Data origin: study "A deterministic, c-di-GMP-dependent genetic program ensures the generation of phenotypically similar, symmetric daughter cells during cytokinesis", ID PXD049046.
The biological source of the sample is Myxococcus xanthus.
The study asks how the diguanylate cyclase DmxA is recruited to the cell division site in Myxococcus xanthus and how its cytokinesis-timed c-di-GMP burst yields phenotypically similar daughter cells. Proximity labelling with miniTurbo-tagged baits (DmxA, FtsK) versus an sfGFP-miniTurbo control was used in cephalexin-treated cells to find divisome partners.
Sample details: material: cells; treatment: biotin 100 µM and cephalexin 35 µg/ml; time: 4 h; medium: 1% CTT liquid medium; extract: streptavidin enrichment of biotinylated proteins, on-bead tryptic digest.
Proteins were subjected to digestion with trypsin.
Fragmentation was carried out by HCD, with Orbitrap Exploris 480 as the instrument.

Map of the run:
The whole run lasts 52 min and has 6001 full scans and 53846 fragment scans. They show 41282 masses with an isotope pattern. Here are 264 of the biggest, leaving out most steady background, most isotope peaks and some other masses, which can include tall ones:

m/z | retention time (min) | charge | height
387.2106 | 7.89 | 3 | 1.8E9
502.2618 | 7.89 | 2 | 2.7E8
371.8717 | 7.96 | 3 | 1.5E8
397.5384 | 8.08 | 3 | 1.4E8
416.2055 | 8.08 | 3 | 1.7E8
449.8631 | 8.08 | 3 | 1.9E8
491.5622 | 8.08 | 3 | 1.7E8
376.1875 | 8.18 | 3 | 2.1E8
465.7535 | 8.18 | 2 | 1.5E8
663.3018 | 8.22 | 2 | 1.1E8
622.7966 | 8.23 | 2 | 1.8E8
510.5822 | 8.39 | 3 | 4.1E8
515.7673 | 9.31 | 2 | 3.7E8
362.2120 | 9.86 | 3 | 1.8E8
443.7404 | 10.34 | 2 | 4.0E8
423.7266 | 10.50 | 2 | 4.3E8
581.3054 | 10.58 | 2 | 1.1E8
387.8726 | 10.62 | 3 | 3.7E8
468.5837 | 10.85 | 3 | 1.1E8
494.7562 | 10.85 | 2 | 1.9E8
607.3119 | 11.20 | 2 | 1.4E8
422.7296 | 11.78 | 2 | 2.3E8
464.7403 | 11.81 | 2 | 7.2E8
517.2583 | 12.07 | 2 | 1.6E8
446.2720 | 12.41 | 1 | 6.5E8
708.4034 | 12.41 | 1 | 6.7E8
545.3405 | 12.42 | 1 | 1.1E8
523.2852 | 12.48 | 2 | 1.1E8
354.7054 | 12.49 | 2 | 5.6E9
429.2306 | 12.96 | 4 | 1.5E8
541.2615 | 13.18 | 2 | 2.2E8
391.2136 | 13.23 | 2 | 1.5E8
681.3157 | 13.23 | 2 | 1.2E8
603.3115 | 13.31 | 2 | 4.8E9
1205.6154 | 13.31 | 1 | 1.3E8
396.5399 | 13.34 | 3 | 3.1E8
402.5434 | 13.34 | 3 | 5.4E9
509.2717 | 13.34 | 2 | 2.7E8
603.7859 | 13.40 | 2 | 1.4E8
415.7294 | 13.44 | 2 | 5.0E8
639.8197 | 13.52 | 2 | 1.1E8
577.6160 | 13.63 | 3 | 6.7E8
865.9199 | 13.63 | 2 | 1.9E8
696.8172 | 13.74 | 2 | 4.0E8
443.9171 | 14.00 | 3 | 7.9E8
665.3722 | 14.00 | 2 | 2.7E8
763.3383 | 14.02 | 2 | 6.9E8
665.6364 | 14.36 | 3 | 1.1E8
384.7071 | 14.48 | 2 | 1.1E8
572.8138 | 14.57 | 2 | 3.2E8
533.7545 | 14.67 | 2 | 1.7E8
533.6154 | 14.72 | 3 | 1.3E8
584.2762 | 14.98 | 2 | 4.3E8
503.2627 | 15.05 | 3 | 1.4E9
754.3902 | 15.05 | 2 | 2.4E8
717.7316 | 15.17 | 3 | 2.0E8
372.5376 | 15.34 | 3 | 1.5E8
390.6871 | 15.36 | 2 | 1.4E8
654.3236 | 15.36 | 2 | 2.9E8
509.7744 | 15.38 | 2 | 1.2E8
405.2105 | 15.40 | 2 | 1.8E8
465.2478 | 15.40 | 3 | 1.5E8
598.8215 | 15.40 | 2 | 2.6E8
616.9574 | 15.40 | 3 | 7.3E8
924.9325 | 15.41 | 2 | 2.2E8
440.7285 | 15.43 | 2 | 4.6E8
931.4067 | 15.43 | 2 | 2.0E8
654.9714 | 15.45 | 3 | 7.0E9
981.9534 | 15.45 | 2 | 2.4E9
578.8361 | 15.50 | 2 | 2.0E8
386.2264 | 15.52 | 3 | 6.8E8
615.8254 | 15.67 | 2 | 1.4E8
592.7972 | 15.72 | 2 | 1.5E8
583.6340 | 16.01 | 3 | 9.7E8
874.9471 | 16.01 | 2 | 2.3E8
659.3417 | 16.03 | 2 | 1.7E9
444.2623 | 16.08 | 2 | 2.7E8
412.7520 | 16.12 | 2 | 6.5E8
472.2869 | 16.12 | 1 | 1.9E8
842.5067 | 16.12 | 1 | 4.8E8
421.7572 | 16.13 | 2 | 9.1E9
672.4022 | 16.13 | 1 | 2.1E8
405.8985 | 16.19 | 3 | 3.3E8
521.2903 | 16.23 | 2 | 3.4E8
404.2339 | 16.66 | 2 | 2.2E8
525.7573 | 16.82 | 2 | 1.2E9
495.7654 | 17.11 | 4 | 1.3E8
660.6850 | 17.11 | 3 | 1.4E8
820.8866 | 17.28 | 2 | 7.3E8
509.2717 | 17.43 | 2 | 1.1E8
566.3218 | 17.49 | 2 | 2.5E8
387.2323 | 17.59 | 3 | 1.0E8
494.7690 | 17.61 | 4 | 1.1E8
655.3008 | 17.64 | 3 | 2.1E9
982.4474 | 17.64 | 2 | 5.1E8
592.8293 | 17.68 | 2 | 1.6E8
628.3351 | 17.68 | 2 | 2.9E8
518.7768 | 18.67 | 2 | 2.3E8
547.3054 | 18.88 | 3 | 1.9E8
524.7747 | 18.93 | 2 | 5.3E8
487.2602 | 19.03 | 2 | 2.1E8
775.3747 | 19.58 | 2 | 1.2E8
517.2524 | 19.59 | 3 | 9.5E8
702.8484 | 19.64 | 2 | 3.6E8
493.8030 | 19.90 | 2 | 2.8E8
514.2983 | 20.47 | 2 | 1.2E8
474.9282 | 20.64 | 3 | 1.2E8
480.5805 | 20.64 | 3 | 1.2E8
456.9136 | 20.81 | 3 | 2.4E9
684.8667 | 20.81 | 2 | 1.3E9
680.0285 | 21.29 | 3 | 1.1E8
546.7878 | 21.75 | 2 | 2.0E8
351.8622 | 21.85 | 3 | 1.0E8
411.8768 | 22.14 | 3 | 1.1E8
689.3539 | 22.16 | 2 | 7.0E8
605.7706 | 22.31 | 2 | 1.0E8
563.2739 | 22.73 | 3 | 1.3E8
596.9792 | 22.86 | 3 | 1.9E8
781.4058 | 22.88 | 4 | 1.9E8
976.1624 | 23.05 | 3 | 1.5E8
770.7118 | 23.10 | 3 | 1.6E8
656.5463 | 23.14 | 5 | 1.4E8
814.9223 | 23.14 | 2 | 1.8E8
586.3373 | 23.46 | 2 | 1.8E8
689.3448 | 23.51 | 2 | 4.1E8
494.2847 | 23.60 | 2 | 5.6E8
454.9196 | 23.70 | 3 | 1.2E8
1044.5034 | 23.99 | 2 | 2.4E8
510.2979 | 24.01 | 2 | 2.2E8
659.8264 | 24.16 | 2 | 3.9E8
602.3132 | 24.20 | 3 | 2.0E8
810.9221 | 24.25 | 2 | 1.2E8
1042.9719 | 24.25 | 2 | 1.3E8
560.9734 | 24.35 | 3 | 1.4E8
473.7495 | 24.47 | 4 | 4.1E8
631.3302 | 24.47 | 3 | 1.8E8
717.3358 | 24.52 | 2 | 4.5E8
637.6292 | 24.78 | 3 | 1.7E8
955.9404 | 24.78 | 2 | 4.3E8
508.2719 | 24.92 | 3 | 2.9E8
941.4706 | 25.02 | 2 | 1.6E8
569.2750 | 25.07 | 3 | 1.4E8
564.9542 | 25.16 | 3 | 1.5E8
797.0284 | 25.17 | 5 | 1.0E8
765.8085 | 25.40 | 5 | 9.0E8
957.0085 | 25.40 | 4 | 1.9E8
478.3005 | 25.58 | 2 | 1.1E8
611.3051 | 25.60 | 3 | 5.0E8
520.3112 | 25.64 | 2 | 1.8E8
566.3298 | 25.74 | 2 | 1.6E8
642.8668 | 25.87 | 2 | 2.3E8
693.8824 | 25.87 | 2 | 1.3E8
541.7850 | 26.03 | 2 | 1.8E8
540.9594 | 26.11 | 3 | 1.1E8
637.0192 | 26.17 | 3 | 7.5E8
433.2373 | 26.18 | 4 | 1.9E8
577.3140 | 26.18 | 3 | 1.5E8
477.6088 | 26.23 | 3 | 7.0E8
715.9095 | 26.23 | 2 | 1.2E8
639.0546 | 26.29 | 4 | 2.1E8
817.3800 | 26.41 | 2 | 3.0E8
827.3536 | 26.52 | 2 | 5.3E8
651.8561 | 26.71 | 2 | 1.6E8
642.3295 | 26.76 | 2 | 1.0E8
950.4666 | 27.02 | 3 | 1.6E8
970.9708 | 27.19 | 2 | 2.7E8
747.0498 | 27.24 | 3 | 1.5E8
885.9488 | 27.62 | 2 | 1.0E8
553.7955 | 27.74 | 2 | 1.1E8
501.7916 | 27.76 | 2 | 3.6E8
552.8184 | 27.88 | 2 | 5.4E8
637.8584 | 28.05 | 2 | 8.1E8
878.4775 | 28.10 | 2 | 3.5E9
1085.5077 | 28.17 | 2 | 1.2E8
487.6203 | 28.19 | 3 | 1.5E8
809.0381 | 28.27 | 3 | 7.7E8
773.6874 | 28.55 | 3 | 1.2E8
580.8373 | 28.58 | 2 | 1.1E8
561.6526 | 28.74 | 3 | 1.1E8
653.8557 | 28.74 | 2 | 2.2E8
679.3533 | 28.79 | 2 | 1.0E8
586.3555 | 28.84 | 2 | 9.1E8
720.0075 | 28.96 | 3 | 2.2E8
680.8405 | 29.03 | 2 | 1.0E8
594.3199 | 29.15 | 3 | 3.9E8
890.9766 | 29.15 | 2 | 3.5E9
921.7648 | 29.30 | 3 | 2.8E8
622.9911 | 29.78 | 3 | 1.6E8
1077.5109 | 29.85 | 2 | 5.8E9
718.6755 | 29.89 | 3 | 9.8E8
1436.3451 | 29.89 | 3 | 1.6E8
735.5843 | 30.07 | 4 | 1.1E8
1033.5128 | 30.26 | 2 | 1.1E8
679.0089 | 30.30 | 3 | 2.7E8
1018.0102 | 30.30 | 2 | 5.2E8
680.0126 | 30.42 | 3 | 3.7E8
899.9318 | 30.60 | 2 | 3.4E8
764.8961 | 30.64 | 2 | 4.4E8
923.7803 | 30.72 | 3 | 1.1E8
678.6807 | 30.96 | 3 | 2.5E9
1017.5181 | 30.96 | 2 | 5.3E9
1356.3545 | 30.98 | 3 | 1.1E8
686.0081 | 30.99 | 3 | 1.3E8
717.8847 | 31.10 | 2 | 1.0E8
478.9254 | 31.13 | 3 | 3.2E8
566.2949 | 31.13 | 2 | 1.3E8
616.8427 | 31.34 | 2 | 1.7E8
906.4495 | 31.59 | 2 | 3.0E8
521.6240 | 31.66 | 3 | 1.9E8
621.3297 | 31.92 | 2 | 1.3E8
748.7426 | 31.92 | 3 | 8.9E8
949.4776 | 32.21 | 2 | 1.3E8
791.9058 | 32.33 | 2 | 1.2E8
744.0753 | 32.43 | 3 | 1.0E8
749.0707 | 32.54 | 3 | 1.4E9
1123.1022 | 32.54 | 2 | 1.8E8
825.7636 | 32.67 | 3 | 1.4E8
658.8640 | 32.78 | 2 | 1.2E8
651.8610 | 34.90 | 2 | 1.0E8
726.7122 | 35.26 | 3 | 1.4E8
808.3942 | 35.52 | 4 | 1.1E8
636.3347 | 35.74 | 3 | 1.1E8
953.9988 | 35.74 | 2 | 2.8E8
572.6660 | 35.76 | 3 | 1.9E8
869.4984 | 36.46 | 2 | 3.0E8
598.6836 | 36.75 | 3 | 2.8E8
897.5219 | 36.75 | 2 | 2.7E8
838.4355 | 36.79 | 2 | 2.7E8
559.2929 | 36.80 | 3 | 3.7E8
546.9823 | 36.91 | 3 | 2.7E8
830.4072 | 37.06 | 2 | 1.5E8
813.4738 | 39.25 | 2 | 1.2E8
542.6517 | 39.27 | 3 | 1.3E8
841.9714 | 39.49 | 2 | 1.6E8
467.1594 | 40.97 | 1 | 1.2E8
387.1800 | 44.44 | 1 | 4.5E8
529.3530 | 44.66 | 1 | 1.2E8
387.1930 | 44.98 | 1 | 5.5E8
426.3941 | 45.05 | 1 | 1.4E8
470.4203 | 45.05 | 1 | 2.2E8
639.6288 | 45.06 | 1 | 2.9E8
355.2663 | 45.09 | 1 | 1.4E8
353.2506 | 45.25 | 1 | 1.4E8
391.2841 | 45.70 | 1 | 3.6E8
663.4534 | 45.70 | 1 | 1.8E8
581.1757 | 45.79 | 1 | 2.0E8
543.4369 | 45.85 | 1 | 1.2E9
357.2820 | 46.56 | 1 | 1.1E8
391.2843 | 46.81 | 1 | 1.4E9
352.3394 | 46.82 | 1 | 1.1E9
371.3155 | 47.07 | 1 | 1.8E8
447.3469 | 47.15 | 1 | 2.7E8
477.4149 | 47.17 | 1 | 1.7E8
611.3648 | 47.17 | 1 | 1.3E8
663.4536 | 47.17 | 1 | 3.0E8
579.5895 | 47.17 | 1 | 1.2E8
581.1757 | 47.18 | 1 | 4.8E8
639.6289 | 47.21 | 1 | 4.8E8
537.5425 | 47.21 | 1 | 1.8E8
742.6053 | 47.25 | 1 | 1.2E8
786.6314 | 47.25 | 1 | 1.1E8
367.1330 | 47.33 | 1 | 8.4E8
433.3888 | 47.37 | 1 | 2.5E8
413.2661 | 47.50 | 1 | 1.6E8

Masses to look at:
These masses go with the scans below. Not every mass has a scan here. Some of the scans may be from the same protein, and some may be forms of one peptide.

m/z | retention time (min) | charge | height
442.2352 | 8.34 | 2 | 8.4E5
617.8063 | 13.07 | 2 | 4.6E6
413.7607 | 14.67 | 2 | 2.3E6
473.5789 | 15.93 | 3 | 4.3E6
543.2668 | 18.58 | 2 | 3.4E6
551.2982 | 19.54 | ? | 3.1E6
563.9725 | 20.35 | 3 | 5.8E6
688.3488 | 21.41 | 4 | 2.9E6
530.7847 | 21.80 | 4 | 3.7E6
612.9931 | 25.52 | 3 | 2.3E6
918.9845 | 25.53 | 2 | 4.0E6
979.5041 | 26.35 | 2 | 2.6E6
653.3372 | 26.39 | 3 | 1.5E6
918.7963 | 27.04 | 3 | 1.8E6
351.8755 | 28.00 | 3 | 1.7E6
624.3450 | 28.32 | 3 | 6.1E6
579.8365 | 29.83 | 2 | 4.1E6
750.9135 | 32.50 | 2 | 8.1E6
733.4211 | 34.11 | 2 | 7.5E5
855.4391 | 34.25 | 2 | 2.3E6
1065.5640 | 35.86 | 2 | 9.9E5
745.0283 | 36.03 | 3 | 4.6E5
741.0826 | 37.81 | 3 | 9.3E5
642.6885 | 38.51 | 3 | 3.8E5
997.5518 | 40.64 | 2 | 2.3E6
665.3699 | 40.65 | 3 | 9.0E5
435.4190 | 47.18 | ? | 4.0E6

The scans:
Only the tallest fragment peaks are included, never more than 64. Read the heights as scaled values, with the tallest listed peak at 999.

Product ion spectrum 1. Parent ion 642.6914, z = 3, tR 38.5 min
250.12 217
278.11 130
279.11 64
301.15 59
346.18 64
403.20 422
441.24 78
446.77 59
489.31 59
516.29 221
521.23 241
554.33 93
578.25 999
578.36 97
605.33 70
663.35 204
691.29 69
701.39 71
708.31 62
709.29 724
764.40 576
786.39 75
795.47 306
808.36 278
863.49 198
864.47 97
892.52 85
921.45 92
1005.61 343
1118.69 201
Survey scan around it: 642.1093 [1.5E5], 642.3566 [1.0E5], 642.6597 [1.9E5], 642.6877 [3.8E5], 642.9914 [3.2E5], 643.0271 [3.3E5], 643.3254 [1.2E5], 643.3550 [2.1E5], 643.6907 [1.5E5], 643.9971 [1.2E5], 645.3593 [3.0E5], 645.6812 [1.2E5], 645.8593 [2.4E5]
Ions assigned:
521.23	y5
578.25	y6
709.29	y7
808.36	y8
921.45	y9
441.24	b5
554.33	b6
795.47	b8
892.52	b9
1005.61	b10
1118.69	b11
691.29	y7-H2O
Peptide: AGIAQLQLPLLVMGGSSDR (prob. 90%)
Further peaks fit a co-eluting peptide: NYTTEVVANAVTFLGGGGR/3 at m/z 642.66, with b2 278.11, y4 346.18, y5 403.20, y6 516.29, y7 663.35, y8 764.40

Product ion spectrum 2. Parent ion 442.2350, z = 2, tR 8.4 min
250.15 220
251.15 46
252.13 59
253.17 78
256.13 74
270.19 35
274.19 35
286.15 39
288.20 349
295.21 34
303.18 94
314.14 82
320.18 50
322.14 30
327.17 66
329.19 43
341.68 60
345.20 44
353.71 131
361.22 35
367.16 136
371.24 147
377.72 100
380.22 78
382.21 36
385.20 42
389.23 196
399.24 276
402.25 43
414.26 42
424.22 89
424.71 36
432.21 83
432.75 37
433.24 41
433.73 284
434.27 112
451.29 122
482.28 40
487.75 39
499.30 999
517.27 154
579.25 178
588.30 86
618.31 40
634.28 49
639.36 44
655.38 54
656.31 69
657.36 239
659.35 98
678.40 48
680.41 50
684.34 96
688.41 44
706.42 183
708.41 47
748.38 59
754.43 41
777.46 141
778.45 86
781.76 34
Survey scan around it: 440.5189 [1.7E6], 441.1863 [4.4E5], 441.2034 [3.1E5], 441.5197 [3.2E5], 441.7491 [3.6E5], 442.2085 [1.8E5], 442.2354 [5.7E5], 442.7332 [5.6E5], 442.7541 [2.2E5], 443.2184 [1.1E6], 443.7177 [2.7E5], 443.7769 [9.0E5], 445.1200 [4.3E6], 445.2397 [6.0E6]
Ions assigned:
303.18	y2
402.25	y3
499.30	y4
250.15	y4++
657.36	y6
329.19	y6++
754.43	y7
377.72	y7++
286.15	y2-NH3
482.28	y4-NH3
639.36	y6-H2O
320.18	y6-H2O++
367.16	b4-H2O
256.13	a3
433.73	precursor-NH3++
Peptide: EPGTPVQR (prob. 98%)

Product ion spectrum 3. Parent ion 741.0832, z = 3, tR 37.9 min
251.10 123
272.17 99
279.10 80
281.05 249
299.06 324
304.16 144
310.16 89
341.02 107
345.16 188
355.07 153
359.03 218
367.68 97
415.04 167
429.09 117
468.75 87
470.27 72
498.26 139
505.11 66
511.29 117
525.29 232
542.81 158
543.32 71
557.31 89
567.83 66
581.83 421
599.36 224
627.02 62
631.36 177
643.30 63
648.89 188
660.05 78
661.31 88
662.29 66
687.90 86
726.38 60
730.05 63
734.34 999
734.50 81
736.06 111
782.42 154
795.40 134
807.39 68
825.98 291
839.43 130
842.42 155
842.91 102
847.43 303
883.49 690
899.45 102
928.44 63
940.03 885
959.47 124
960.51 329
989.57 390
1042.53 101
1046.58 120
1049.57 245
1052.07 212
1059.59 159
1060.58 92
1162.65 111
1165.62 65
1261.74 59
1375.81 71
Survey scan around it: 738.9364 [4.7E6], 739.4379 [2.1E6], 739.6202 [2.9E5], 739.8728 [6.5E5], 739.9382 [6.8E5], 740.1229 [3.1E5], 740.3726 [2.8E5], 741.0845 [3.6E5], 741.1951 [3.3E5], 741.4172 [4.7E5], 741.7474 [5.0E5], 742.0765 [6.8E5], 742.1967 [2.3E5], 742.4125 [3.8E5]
Ions assigned:
304.16	y2
734.34	y6
367.68	y6++
847.43	y7
960.51	y8
1059.59	y9
470.27	b4
557.31	b5
782.42	b7
839.43	b8
468.75	b9++
1049.57	b10
525.29	b10++
1162.65	b11
581.83	b11++
1261.74	b12
631.36	b12++
687.90	b13++
Peptide: ARELSPQGPIIVLLPFADER (prob. 99%)

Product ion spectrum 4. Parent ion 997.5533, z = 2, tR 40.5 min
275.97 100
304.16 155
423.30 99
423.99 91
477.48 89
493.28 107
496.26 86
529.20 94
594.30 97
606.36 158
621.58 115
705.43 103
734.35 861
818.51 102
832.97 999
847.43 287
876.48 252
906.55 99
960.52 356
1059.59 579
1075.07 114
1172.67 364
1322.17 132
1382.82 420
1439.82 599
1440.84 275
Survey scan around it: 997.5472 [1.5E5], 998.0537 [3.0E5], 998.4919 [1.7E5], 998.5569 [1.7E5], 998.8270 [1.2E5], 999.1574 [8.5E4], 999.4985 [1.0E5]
Relative to scan 3, the neutral mass is about 227.14 Da lighter. Recurring here: scan 3's y2, y6, y7, y8 and y9.
Ions assigned:
304.16	y2
734.35	y6
847.43	y7
960.52	y8
1059.59	y9
1172.67	y10
1382.82	y12
1439.82	y13
832.97	y15++
876.48	y16++
423.30	int. PIIV
493.28	int. PQGPI
606.36	int. PQGPII
Peptide: ELSPQGPIIVLLPFADER (prob. 99%)

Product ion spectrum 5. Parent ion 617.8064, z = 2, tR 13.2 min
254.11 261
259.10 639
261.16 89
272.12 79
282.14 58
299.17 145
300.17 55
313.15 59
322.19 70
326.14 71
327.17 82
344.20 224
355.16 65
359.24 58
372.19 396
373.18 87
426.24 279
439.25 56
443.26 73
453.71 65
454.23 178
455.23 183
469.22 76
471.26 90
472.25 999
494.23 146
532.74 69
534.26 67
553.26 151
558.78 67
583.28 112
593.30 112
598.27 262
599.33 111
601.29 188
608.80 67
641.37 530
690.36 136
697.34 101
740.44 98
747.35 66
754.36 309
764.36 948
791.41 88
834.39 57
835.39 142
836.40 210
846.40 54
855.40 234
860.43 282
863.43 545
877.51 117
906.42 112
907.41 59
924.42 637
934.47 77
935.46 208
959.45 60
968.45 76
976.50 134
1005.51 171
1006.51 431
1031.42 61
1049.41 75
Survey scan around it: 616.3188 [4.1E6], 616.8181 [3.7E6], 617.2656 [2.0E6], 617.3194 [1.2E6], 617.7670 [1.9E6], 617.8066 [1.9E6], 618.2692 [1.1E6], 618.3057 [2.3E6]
Ions assigned:
261.16	y2
472.25	y4
601.29	y5
764.36	y6
863.43	y7
976.50	y8
259.10	b3
372.19	b4
471.26	b5
860.43	b8
455.23	y4-NH3
583.28	y5-H2O
846.40	y7-NH3
355.16	b4-NH3
454.23	b5-NH3
344.20	a4
443.26	a5
608.80	precursor-H2O++
326.14	int. PNN
Peptide: SGNLVYEPNNK (prob. 99%)

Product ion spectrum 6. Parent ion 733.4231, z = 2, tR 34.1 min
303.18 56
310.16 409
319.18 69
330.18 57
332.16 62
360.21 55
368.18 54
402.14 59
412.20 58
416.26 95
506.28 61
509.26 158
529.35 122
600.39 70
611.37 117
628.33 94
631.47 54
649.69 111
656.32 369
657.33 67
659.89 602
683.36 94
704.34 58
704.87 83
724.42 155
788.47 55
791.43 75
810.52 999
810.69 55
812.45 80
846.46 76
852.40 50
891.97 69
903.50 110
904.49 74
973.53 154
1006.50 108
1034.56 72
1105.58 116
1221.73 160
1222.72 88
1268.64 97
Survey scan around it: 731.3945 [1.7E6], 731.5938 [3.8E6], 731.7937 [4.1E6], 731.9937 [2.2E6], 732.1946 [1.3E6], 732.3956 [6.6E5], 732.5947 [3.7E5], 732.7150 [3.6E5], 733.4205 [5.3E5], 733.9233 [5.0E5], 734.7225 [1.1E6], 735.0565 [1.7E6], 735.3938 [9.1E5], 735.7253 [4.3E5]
Ions assigned:
303.18	y3
416.26	y4
529.35	y5
600.39	y6
810.52	y8
1221.73	y10
611.37	y10++
659.89	y11++
656.32	b4
628.33	a4
724.42	precursor-H2O++
412.20	int. GK[+226.0776]
509.26	int. PGK[+226.0776]
Peptide: FPGK[+226.0776]PLAIIAGR (prob. 90%)

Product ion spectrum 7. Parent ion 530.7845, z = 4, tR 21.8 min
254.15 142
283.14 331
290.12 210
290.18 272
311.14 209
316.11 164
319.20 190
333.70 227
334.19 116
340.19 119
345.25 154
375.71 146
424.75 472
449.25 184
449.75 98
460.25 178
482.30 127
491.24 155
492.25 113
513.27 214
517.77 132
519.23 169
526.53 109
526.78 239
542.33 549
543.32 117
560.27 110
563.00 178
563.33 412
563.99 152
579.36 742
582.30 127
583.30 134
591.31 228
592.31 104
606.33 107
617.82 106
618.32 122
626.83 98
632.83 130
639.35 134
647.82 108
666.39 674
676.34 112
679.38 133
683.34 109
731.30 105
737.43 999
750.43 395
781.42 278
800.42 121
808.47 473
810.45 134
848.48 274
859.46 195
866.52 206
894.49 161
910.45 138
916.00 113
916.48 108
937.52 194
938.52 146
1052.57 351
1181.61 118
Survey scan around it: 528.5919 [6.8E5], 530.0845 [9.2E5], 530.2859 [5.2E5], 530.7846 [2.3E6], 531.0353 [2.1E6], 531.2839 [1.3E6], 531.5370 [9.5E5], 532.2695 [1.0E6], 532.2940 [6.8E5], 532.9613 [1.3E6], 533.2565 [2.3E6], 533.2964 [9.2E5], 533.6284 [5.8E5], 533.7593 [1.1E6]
Ions assigned:
345.25	y3
482.30	y4
579.36	y5
290.18	y5++
666.39	y6
333.70	y6++
737.43	y7
808.47	y8
937.52	y9
526.78	y10++
683.34	y13++
859.46	y16++
916.00	y17++
290.12	b3
592.31	b11++
460.25	y9-H2O++
517.77	y10-H2O++
617.82	y12-H2O++
583.30	b11-H2O++
647.82	b12-H2O++
526.53	precursor-NH3++++
316.11	int. EAD
334.19	int. PHV
Peptide: MGTLVRPLEADEAASPHVVK (prob. 99%)

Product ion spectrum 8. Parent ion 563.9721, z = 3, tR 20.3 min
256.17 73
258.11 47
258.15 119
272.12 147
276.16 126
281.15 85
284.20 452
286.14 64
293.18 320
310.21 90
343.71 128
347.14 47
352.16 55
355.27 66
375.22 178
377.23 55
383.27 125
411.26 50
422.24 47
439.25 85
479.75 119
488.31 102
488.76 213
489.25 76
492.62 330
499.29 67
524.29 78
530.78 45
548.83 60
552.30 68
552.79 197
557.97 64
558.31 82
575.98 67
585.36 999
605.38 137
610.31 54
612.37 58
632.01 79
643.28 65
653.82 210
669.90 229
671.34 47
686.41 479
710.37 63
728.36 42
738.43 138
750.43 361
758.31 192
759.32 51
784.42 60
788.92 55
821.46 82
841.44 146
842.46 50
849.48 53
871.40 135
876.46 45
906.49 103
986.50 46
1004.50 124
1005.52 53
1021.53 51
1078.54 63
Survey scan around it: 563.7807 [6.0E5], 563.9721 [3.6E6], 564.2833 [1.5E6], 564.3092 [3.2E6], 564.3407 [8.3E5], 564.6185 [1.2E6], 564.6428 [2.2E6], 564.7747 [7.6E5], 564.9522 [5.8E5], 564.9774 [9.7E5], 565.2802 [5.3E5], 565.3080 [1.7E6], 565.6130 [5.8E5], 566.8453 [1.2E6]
Ions assigned:
276.16	y2
375.22	y3
488.31	y4
585.36	y5
293.18	y5++
686.41	y6
343.71	y6++
849.48	y7
906.49	y8
1021.53	y9
1078.54	y10
788.92	y14++
499.29	b4
612.37	b5
784.42	b7
841.44	b8
1004.50	b9
258.15	y2-H2O
986.50	b9-H2O
557.97	precursor-H2O+++
258.11	int. EQ
286.14	int. LGD
310.21	int. PLV
439.25	int. PLVE
Peptide: LKEQLGDGYTPLVEK (prob. 99%)

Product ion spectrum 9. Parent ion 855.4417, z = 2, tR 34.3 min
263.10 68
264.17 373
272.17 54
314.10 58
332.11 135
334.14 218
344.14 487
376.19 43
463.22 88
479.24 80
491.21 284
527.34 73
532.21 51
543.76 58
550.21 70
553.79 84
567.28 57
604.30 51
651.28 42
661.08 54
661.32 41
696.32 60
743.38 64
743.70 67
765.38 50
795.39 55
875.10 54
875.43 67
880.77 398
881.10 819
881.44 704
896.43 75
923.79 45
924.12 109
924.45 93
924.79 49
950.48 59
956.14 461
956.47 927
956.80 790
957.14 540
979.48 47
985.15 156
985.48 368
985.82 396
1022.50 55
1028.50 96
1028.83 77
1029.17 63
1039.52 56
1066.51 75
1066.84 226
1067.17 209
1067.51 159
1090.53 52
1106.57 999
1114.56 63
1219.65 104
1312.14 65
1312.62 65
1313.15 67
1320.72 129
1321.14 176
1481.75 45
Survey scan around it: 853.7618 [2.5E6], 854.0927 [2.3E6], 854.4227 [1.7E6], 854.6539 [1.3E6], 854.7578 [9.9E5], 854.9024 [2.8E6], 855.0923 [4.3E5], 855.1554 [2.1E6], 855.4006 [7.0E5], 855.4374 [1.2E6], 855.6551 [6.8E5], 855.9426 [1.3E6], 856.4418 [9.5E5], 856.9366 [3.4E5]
Ions assigned:
567.28	y4
696.32	y5
795.39	y6
896.43	y7
1106.57	y9
553.79	y9++
1219.65	y10
1481.75	y12
344.14	b3
491.21	b4
Peptide: DIDFLPLTVEYQEK (prob. 90%)

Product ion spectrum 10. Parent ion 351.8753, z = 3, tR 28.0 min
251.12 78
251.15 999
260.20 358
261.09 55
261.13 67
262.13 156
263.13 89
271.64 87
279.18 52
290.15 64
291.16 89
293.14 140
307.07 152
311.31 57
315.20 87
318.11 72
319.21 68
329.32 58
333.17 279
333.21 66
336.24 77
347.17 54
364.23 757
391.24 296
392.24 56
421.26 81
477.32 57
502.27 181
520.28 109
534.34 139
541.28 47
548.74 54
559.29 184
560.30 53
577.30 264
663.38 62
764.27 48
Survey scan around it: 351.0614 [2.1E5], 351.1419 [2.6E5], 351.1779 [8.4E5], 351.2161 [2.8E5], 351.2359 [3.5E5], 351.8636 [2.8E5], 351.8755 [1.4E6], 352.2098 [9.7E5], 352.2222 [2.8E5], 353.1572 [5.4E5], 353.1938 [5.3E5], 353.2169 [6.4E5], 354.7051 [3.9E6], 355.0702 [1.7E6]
Ions assigned:
260.20	y2
391.24	y3
520.28	y4
577.30	y5
251.15	b2
364.23	b3
477.32	b4
534.34	b5
663.38	b6
502.27	y4-H2O
559.29	y5-H2O
336.24	a3
318.11	int. GEM
421.26	int. HILG
Peptide: LHILGEMLK (prob. 99%)

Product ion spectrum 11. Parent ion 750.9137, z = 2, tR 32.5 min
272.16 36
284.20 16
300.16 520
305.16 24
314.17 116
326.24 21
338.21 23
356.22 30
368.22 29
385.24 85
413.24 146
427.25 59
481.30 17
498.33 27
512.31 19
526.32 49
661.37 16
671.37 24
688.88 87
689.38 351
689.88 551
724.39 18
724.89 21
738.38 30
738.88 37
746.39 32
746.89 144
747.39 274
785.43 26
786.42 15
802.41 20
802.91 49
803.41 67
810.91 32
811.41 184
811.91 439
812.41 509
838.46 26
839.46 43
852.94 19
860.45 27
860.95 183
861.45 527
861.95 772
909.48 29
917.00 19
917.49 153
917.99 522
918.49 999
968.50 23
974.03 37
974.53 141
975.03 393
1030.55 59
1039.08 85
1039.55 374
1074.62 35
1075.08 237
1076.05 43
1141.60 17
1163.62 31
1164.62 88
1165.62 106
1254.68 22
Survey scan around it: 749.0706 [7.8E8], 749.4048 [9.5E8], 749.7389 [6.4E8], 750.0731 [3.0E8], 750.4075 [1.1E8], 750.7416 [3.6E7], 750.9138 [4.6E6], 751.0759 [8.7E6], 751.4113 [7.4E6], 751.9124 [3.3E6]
Ions assigned:
785.43	y7
1141.60	y10
1254.68	y11
Peptide: FVLDQINGPLWAK (prob. 70%)

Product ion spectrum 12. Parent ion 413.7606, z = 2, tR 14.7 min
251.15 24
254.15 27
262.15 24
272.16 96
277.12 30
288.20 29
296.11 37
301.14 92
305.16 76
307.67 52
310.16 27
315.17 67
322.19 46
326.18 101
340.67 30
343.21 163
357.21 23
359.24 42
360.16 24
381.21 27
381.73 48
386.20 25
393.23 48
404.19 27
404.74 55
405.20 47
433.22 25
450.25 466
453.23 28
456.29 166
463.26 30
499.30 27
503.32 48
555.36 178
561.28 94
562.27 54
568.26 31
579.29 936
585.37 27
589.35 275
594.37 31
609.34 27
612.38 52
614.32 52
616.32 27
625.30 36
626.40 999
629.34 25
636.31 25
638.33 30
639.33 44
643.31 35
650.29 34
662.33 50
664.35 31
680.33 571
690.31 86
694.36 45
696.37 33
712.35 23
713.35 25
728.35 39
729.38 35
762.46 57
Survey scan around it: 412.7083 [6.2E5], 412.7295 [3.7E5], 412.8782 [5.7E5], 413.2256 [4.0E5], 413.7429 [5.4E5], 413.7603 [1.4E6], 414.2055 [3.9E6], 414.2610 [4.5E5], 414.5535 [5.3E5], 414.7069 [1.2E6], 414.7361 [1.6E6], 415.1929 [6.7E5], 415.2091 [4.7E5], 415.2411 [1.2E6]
Ions assigned:
343.21	y3
456.29	y4
555.36	y5
626.40	y6
272.16	b3
326.18	y3-NH3
254.15	b3-H2O
Peptide: TVAVIPAR (prob. 98%)
Further peaks fit a co-eluting peptide: FTEGAFR/2 at m/z 414.21, with y2 322.19, y3 393.23, y4 450.25, y5 579.29, y6 680.33

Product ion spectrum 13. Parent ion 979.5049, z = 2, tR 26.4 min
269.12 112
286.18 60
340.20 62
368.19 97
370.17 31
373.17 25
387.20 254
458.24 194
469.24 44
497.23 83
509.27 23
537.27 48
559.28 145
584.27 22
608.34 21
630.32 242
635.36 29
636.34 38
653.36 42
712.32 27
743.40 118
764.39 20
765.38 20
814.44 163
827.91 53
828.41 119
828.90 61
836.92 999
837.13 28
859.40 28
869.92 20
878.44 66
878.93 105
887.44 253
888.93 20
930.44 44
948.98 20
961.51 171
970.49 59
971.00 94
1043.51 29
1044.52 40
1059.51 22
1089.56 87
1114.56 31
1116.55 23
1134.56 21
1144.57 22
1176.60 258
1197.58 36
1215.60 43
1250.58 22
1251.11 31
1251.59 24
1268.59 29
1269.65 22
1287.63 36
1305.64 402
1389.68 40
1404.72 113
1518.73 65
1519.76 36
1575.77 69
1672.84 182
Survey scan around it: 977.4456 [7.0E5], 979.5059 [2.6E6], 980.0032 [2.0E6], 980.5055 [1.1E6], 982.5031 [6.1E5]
Ions assigned:
387.20	y3
458.24	y4
559.28	y5
630.32	y6
743.40	y7
814.44	y8
961.51	y9
1089.56	y10
1176.60	y11
1305.64	y12
1404.72	y13
1575.77	y15
1672.84	y16
836.92	y16++
887.44	y17++
286.18	b3
653.36	b7
1144.57	b11
1215.60	b12
370.17	y3-NH3
1287.63	y12-H2O
827.91	y16-H2O++
828.41	y16-NH3++
878.44	y17-H2O++
878.93	y17-NH3++
537.27	b6-NH3
635.36	b7-H2O
636.34	b7-NH3
764.39	b8-H2O
765.38	b8-NH3
970.49	precursor-H2O++
971.00	precursor-NH3++
269.12	int. PGN
368.19	int. PGNV
497.23	int. PGNVE
584.27	int. PGNVES
Peptide: LATPGNVESQFALATAPDR (prob. 99%)

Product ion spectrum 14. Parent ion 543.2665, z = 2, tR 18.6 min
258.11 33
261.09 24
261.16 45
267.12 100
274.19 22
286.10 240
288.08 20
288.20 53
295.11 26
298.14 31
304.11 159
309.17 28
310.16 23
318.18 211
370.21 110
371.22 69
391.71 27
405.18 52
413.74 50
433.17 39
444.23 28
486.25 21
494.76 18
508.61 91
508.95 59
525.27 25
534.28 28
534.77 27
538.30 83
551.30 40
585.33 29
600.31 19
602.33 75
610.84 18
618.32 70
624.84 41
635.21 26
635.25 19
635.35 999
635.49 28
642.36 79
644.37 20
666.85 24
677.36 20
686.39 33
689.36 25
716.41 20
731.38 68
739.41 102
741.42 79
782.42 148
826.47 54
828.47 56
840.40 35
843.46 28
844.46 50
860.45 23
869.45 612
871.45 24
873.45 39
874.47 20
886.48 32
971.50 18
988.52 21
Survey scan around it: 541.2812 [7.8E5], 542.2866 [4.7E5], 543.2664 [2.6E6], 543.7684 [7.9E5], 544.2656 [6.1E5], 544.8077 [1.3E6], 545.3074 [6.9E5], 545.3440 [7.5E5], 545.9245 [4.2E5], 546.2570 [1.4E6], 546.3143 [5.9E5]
Ions assigned:
274.19	y2
538.30	y4
635.35	y5
318.18	y5++
782.42	y6
391.71	y6++
869.45	y7
304.11	b3
618.32	y5-NH3
309.17	y5-H2O++
286.10	b3-H2O
433.17	b4-H2O
Peptide: SESFPYTVR (prob. 99%)

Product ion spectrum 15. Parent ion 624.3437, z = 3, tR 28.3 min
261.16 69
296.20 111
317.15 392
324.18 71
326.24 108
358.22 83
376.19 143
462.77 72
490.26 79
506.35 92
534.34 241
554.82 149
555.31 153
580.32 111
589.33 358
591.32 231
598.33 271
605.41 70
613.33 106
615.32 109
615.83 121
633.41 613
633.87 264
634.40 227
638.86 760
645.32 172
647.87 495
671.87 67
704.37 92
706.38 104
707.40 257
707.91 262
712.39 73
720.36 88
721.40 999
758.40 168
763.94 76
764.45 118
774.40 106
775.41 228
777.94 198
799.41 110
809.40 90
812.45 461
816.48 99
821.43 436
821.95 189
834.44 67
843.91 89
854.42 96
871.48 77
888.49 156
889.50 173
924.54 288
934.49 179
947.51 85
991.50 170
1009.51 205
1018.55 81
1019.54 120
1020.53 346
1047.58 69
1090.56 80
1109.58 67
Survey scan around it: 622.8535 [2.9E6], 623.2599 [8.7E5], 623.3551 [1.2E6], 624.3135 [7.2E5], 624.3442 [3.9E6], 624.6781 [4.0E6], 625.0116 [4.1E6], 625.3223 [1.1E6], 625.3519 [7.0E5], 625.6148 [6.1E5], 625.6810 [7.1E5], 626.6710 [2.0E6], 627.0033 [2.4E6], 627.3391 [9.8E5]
Ions assigned:
317.15	y4
591.32	y18+++
326.24	b3
534.34	b5
633.41	b6
924.54	b9
462.77	b9++
554.82	b11++
598.33	b12++
647.87	b13++
721.40	b14++
777.94	b15++
589.33	b12-H2O++
638.86	b13-H2O++
712.39	b14-H2O++
812.45	b16-H2O++
506.35	a5
605.41	a6
261.16	int. FI
Peptide: VLLAHVPGHPSSVFISPGG (prob. 99%)

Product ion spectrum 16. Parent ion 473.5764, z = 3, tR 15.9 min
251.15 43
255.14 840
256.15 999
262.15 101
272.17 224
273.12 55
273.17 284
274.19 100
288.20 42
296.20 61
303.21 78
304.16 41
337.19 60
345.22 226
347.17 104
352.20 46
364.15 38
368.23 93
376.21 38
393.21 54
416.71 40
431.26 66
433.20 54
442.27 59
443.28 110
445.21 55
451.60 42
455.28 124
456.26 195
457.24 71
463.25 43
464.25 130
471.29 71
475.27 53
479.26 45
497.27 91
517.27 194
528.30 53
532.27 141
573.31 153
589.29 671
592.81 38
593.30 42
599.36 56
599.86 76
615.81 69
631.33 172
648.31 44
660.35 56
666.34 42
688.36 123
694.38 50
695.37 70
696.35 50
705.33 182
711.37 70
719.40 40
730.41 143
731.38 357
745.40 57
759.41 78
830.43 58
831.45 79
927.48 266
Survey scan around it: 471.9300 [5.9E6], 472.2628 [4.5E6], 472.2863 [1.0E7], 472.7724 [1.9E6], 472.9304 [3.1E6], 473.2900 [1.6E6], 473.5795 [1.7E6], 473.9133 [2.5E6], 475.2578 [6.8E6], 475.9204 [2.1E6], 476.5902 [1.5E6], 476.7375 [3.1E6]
Ions assigned:
288.20	y2
345.22	y3
688.36	y6
759.41	y7
927.48	y9
464.25	y9++
528.30	y10++
592.81	y11++
666.34	y12++
364.15	b3
589.29	b5
660.35	b6
731.38	b7
830.43	b8
456.26	y4-H2O
457.24	y4-NH3
368.23	int. KPAA
Peptide: SFEKPAAVDEGLR (prob. 90%)

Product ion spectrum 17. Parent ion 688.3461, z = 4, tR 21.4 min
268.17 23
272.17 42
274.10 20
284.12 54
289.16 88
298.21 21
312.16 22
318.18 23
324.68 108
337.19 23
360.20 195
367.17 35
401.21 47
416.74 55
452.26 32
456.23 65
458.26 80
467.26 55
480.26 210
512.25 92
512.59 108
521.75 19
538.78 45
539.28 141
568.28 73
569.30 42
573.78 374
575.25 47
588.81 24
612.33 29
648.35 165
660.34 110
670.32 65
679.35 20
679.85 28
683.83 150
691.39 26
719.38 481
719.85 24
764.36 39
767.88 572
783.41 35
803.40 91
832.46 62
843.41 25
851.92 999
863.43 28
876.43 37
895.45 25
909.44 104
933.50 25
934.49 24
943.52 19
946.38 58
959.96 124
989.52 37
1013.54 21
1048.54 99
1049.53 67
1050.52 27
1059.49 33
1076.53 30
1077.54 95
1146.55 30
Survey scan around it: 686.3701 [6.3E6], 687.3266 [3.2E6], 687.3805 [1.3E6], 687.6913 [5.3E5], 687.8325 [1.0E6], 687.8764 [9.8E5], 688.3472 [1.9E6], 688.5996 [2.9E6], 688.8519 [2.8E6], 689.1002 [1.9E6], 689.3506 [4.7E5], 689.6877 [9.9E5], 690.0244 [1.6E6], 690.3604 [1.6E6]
Ions assigned:
401.21	y3
783.41	y6
683.83	y11++
456.23	y11+++
767.88	y13++
512.25	y13+++
803.40	y14++
851.92	y15++
568.28	y15+++
909.44	y16++
959.96	y17++
367.17	b4
480.26	b5
289.16	b6++
648.35	b7
324.68	b7++
719.38	b8
360.20	b8++
832.46	b9
416.74	b9++
467.26	b10++
1048.54	b11
843.41	y15-NH3++
458.26	b10-H2O++
452.26	a5
691.39	a8
268.17	int. APV
284.12	int. DPA
337.19	int. PAPA
569.30	int. PAAITD
512.59	y13+++ isotope
Peptide: HASALPAAITDPAPAPVEEEPREPER (prob. 99%)

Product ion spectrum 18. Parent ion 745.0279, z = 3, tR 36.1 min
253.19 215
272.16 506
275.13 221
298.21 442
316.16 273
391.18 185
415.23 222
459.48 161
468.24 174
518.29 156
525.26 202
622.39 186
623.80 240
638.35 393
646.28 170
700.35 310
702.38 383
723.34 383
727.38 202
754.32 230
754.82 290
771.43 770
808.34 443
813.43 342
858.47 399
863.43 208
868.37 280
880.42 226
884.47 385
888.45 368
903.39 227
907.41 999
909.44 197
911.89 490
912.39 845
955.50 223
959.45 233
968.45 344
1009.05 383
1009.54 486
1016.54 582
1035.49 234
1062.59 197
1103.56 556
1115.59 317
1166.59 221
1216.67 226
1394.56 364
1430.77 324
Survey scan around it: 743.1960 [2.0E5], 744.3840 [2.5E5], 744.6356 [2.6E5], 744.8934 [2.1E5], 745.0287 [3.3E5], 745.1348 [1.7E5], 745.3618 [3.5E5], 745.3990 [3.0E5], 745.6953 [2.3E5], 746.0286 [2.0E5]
Ions assigned:
1394.56	y12
754.32	y13++
868.37	y15++
911.89	y16++
968.45	y17++
298.21	b3
903.39	y16-NH3++
959.45	y17-H2O++
754.82	y13++ isotope
912.39	y16++ isotope
Peptide: IAILSDILGDEDHLGDM[+15.9949]DFK (prob. 90%)
Further peaks fit a co-eluting peptide: HHAEEGFVPLEQAVPFAVSASPTALVDR/4 at m/z 744.39, with b2 275.13, y7 771.43, b7 808.34, y8 858.47, b8 907.41, y10 1016.54, y14 1430.77

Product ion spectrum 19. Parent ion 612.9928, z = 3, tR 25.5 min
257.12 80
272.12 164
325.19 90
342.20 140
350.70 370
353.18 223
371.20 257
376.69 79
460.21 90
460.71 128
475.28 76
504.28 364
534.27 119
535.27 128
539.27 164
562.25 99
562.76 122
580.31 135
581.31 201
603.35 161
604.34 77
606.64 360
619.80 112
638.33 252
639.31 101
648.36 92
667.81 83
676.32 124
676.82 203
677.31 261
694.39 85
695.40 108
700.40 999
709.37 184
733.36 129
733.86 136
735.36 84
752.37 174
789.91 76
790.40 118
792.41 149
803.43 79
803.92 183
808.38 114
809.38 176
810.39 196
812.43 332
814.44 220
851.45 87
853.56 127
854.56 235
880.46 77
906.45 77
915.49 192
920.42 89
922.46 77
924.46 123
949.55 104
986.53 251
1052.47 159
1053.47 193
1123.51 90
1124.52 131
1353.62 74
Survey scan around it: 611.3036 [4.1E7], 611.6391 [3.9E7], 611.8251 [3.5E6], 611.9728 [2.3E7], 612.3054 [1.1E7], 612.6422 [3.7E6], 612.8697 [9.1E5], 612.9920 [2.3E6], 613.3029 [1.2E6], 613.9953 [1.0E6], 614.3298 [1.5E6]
Ions assigned:
504.28	y4
603.35	y5
700.40	y6
350.70	y6++
814.44	y7
915.49	y8
986.53	y9
812.43	y15++
752.37	b7
851.45	b8
803.43	y15-H2O++
803.92	y15-NH3++
735.36	b7-NH3
539.27	int. PPAC[+57.0215]L
638.33	int. PPAC[+57.0215]LV
Peptide: VNPPAC[+57.0215]LVATNPVTLDR (prob. 99%)

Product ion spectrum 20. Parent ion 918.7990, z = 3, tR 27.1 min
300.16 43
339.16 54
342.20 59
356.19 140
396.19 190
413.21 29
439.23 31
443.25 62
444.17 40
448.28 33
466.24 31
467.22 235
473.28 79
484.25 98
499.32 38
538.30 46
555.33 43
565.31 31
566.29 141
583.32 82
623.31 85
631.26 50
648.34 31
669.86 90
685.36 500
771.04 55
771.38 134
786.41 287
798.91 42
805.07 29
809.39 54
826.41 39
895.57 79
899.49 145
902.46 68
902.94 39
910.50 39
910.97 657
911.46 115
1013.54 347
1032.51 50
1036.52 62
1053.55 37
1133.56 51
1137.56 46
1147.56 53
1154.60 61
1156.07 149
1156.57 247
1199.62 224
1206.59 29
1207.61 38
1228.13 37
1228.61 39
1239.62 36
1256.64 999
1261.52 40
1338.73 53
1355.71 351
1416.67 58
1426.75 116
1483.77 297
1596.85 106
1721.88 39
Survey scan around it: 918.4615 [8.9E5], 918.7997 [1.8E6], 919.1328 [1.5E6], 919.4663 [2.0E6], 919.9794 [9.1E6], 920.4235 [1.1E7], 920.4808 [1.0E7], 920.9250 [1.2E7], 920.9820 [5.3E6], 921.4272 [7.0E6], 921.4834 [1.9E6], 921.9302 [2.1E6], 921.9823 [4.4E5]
Ions assigned: none
Peptide: no peptide assigned

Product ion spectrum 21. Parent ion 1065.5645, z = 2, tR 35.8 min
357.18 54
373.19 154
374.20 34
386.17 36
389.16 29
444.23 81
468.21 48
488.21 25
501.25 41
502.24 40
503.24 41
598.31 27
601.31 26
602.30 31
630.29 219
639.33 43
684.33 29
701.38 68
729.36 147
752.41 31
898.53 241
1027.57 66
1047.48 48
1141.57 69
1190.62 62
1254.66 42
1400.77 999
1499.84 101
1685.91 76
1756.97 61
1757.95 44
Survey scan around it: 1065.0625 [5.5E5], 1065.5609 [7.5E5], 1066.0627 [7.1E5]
Ions assigned: none
Peptide: none found

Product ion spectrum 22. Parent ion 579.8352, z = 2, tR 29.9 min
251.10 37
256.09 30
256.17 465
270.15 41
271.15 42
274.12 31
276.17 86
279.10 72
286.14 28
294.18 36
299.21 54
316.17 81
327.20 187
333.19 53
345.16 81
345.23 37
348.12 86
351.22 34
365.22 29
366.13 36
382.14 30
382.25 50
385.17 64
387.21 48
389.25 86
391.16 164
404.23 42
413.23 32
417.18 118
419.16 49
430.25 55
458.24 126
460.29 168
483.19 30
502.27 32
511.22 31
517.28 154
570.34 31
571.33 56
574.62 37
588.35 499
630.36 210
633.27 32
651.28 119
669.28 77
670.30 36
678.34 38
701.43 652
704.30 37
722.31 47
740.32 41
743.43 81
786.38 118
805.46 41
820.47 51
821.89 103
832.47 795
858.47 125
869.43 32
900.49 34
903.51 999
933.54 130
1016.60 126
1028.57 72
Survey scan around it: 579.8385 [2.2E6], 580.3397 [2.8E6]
Ions assigned:
276.17	y2
389.25	y3
460.29	y4
588.35	y5
701.43	y6
351.22	y6++
832.47	y7
903.51	y8
1016.60	y9
256.17	b3
327.20	b4
458.24	b5
571.33	b6
570.34	y5-H2O
299.21	a4
430.25	a5
316.17	int. IAM
387.21	int. AIAM
Peptide: AAIAMIQALTR (prob. 99%)
Further peaks fit a co-eluting peptide: MGLDILGDAVR/2 at m/z 580.31, with y3 345.23, b4 417.18, y5 517.28, y6 630.36, y8 858.47, y10 1028.57

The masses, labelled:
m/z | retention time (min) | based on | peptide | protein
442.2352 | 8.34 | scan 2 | EPGTPVQR | kdsB
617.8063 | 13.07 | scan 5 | SGNLVYEPNNK | Uncharacterized protein (Q1D2C1)
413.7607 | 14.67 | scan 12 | TVAVIPAR | kdsB
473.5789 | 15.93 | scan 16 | SFEKPAAVDEGLR | pnp
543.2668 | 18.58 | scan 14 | SESFPYTVR | pnp
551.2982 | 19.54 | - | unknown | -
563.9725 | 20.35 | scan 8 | LKEQLGDGYTPLVEK | pnp
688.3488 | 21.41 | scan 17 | HASALPAAITDPAPAPVEEEPREPER | Hydrolase, alpha/beta fold family (Q1DCD0)
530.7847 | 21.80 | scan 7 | MGTLVRPLEADEAASPHVVK | kdsB
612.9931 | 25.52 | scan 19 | VNPPAC[+57.0215]LVATNPVTLDR | Uncharacterized protein (Q1D2C1)
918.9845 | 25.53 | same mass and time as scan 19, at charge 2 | VNPPAC[+57.0215]LVATNPVTLDR | Uncharacterized protein (Q1D2C1)
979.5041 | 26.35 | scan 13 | LATPGNVESQFALATAPDR | Hydrolase, alpha/beta fold family (Q1DCD0)
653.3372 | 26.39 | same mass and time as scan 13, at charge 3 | LATPGNVESQFALATAPDR | Hydrolase, alpha/beta fold family (Q1DCD0)
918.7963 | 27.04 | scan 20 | unknown | -
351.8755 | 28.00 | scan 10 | LHILGEMLK | pnp
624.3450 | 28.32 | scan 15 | VLLAHVPGHPSSVFISPGG | Response regulator (Q1D4I8)
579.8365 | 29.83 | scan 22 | AAIAMIQALTR | pnp
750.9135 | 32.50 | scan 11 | FVLDQINGPLWAK (uncertain) | Uncharacterized protein (Q1D2C1), if the peptide is right
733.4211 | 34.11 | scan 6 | FPGK[+226.0776]PLAIIAGR | kdsB
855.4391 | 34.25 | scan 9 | DIDFLPLTVEYQEK | pnp
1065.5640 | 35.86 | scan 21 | unknown | -
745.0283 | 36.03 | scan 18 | IAILSDILGDEDHLGDM[+15.9949]DFK | pnp
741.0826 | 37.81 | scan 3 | ARELSPQGPIIVLLPFADER | Response regulator (Q1D4I8)
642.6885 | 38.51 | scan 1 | AGIAQLQLPLLVMGGSSDR | Hydrolase, alpha/beta fold family (Q1DCD0)
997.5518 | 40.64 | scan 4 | ELSPQGPIIVLLPFADER | Response regulator (Q1D4I8)
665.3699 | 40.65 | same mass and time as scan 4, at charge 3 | ELSPQGPIIVLLPFADER | Response regulator (Q1D4I8)
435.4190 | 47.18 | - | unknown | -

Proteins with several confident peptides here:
- Scans 1, 13 and 17: 3 peptides of Hydrolase, alpha/beta fold family (MXAN_1436, Q1DCD0). These scans cover residues 281-318 and 359-384 of its 387 residues.
- Scans 2, 6, 7 and 12: 4 peptides of 3-deoxy-manno-octulosonate cytidylyltransferase (kdsB, Q1DDB3). These scans cover residues 6-13, 19-30, 125-144 and 166-173 of its 246 residues.
- Scans 3, 4 and 15: 3 peptides of Response regulator (MXAN_4260, Q1D4I8). These scans cover residues 63-82 and 108-126 of its 137 residues.
- Scans 5 and 19: 2 peptides of Uncharacterized protein (MXAN_5047, Q1D2C1). These scans cover residues 11-21 and 43-59 of its 115 residues. Scan 11 may belong here too.
- Scans 8, 9, 10, 14, 16, 18 and 22: 7 peptides of Polyribonucleotide nucleotidyltransferase (pnp, Q1DAM1). These scans cover residues 49-62, 228-240, 278-292, 418-426, 475-494, 531-539 and 607-617 of its 722 residues.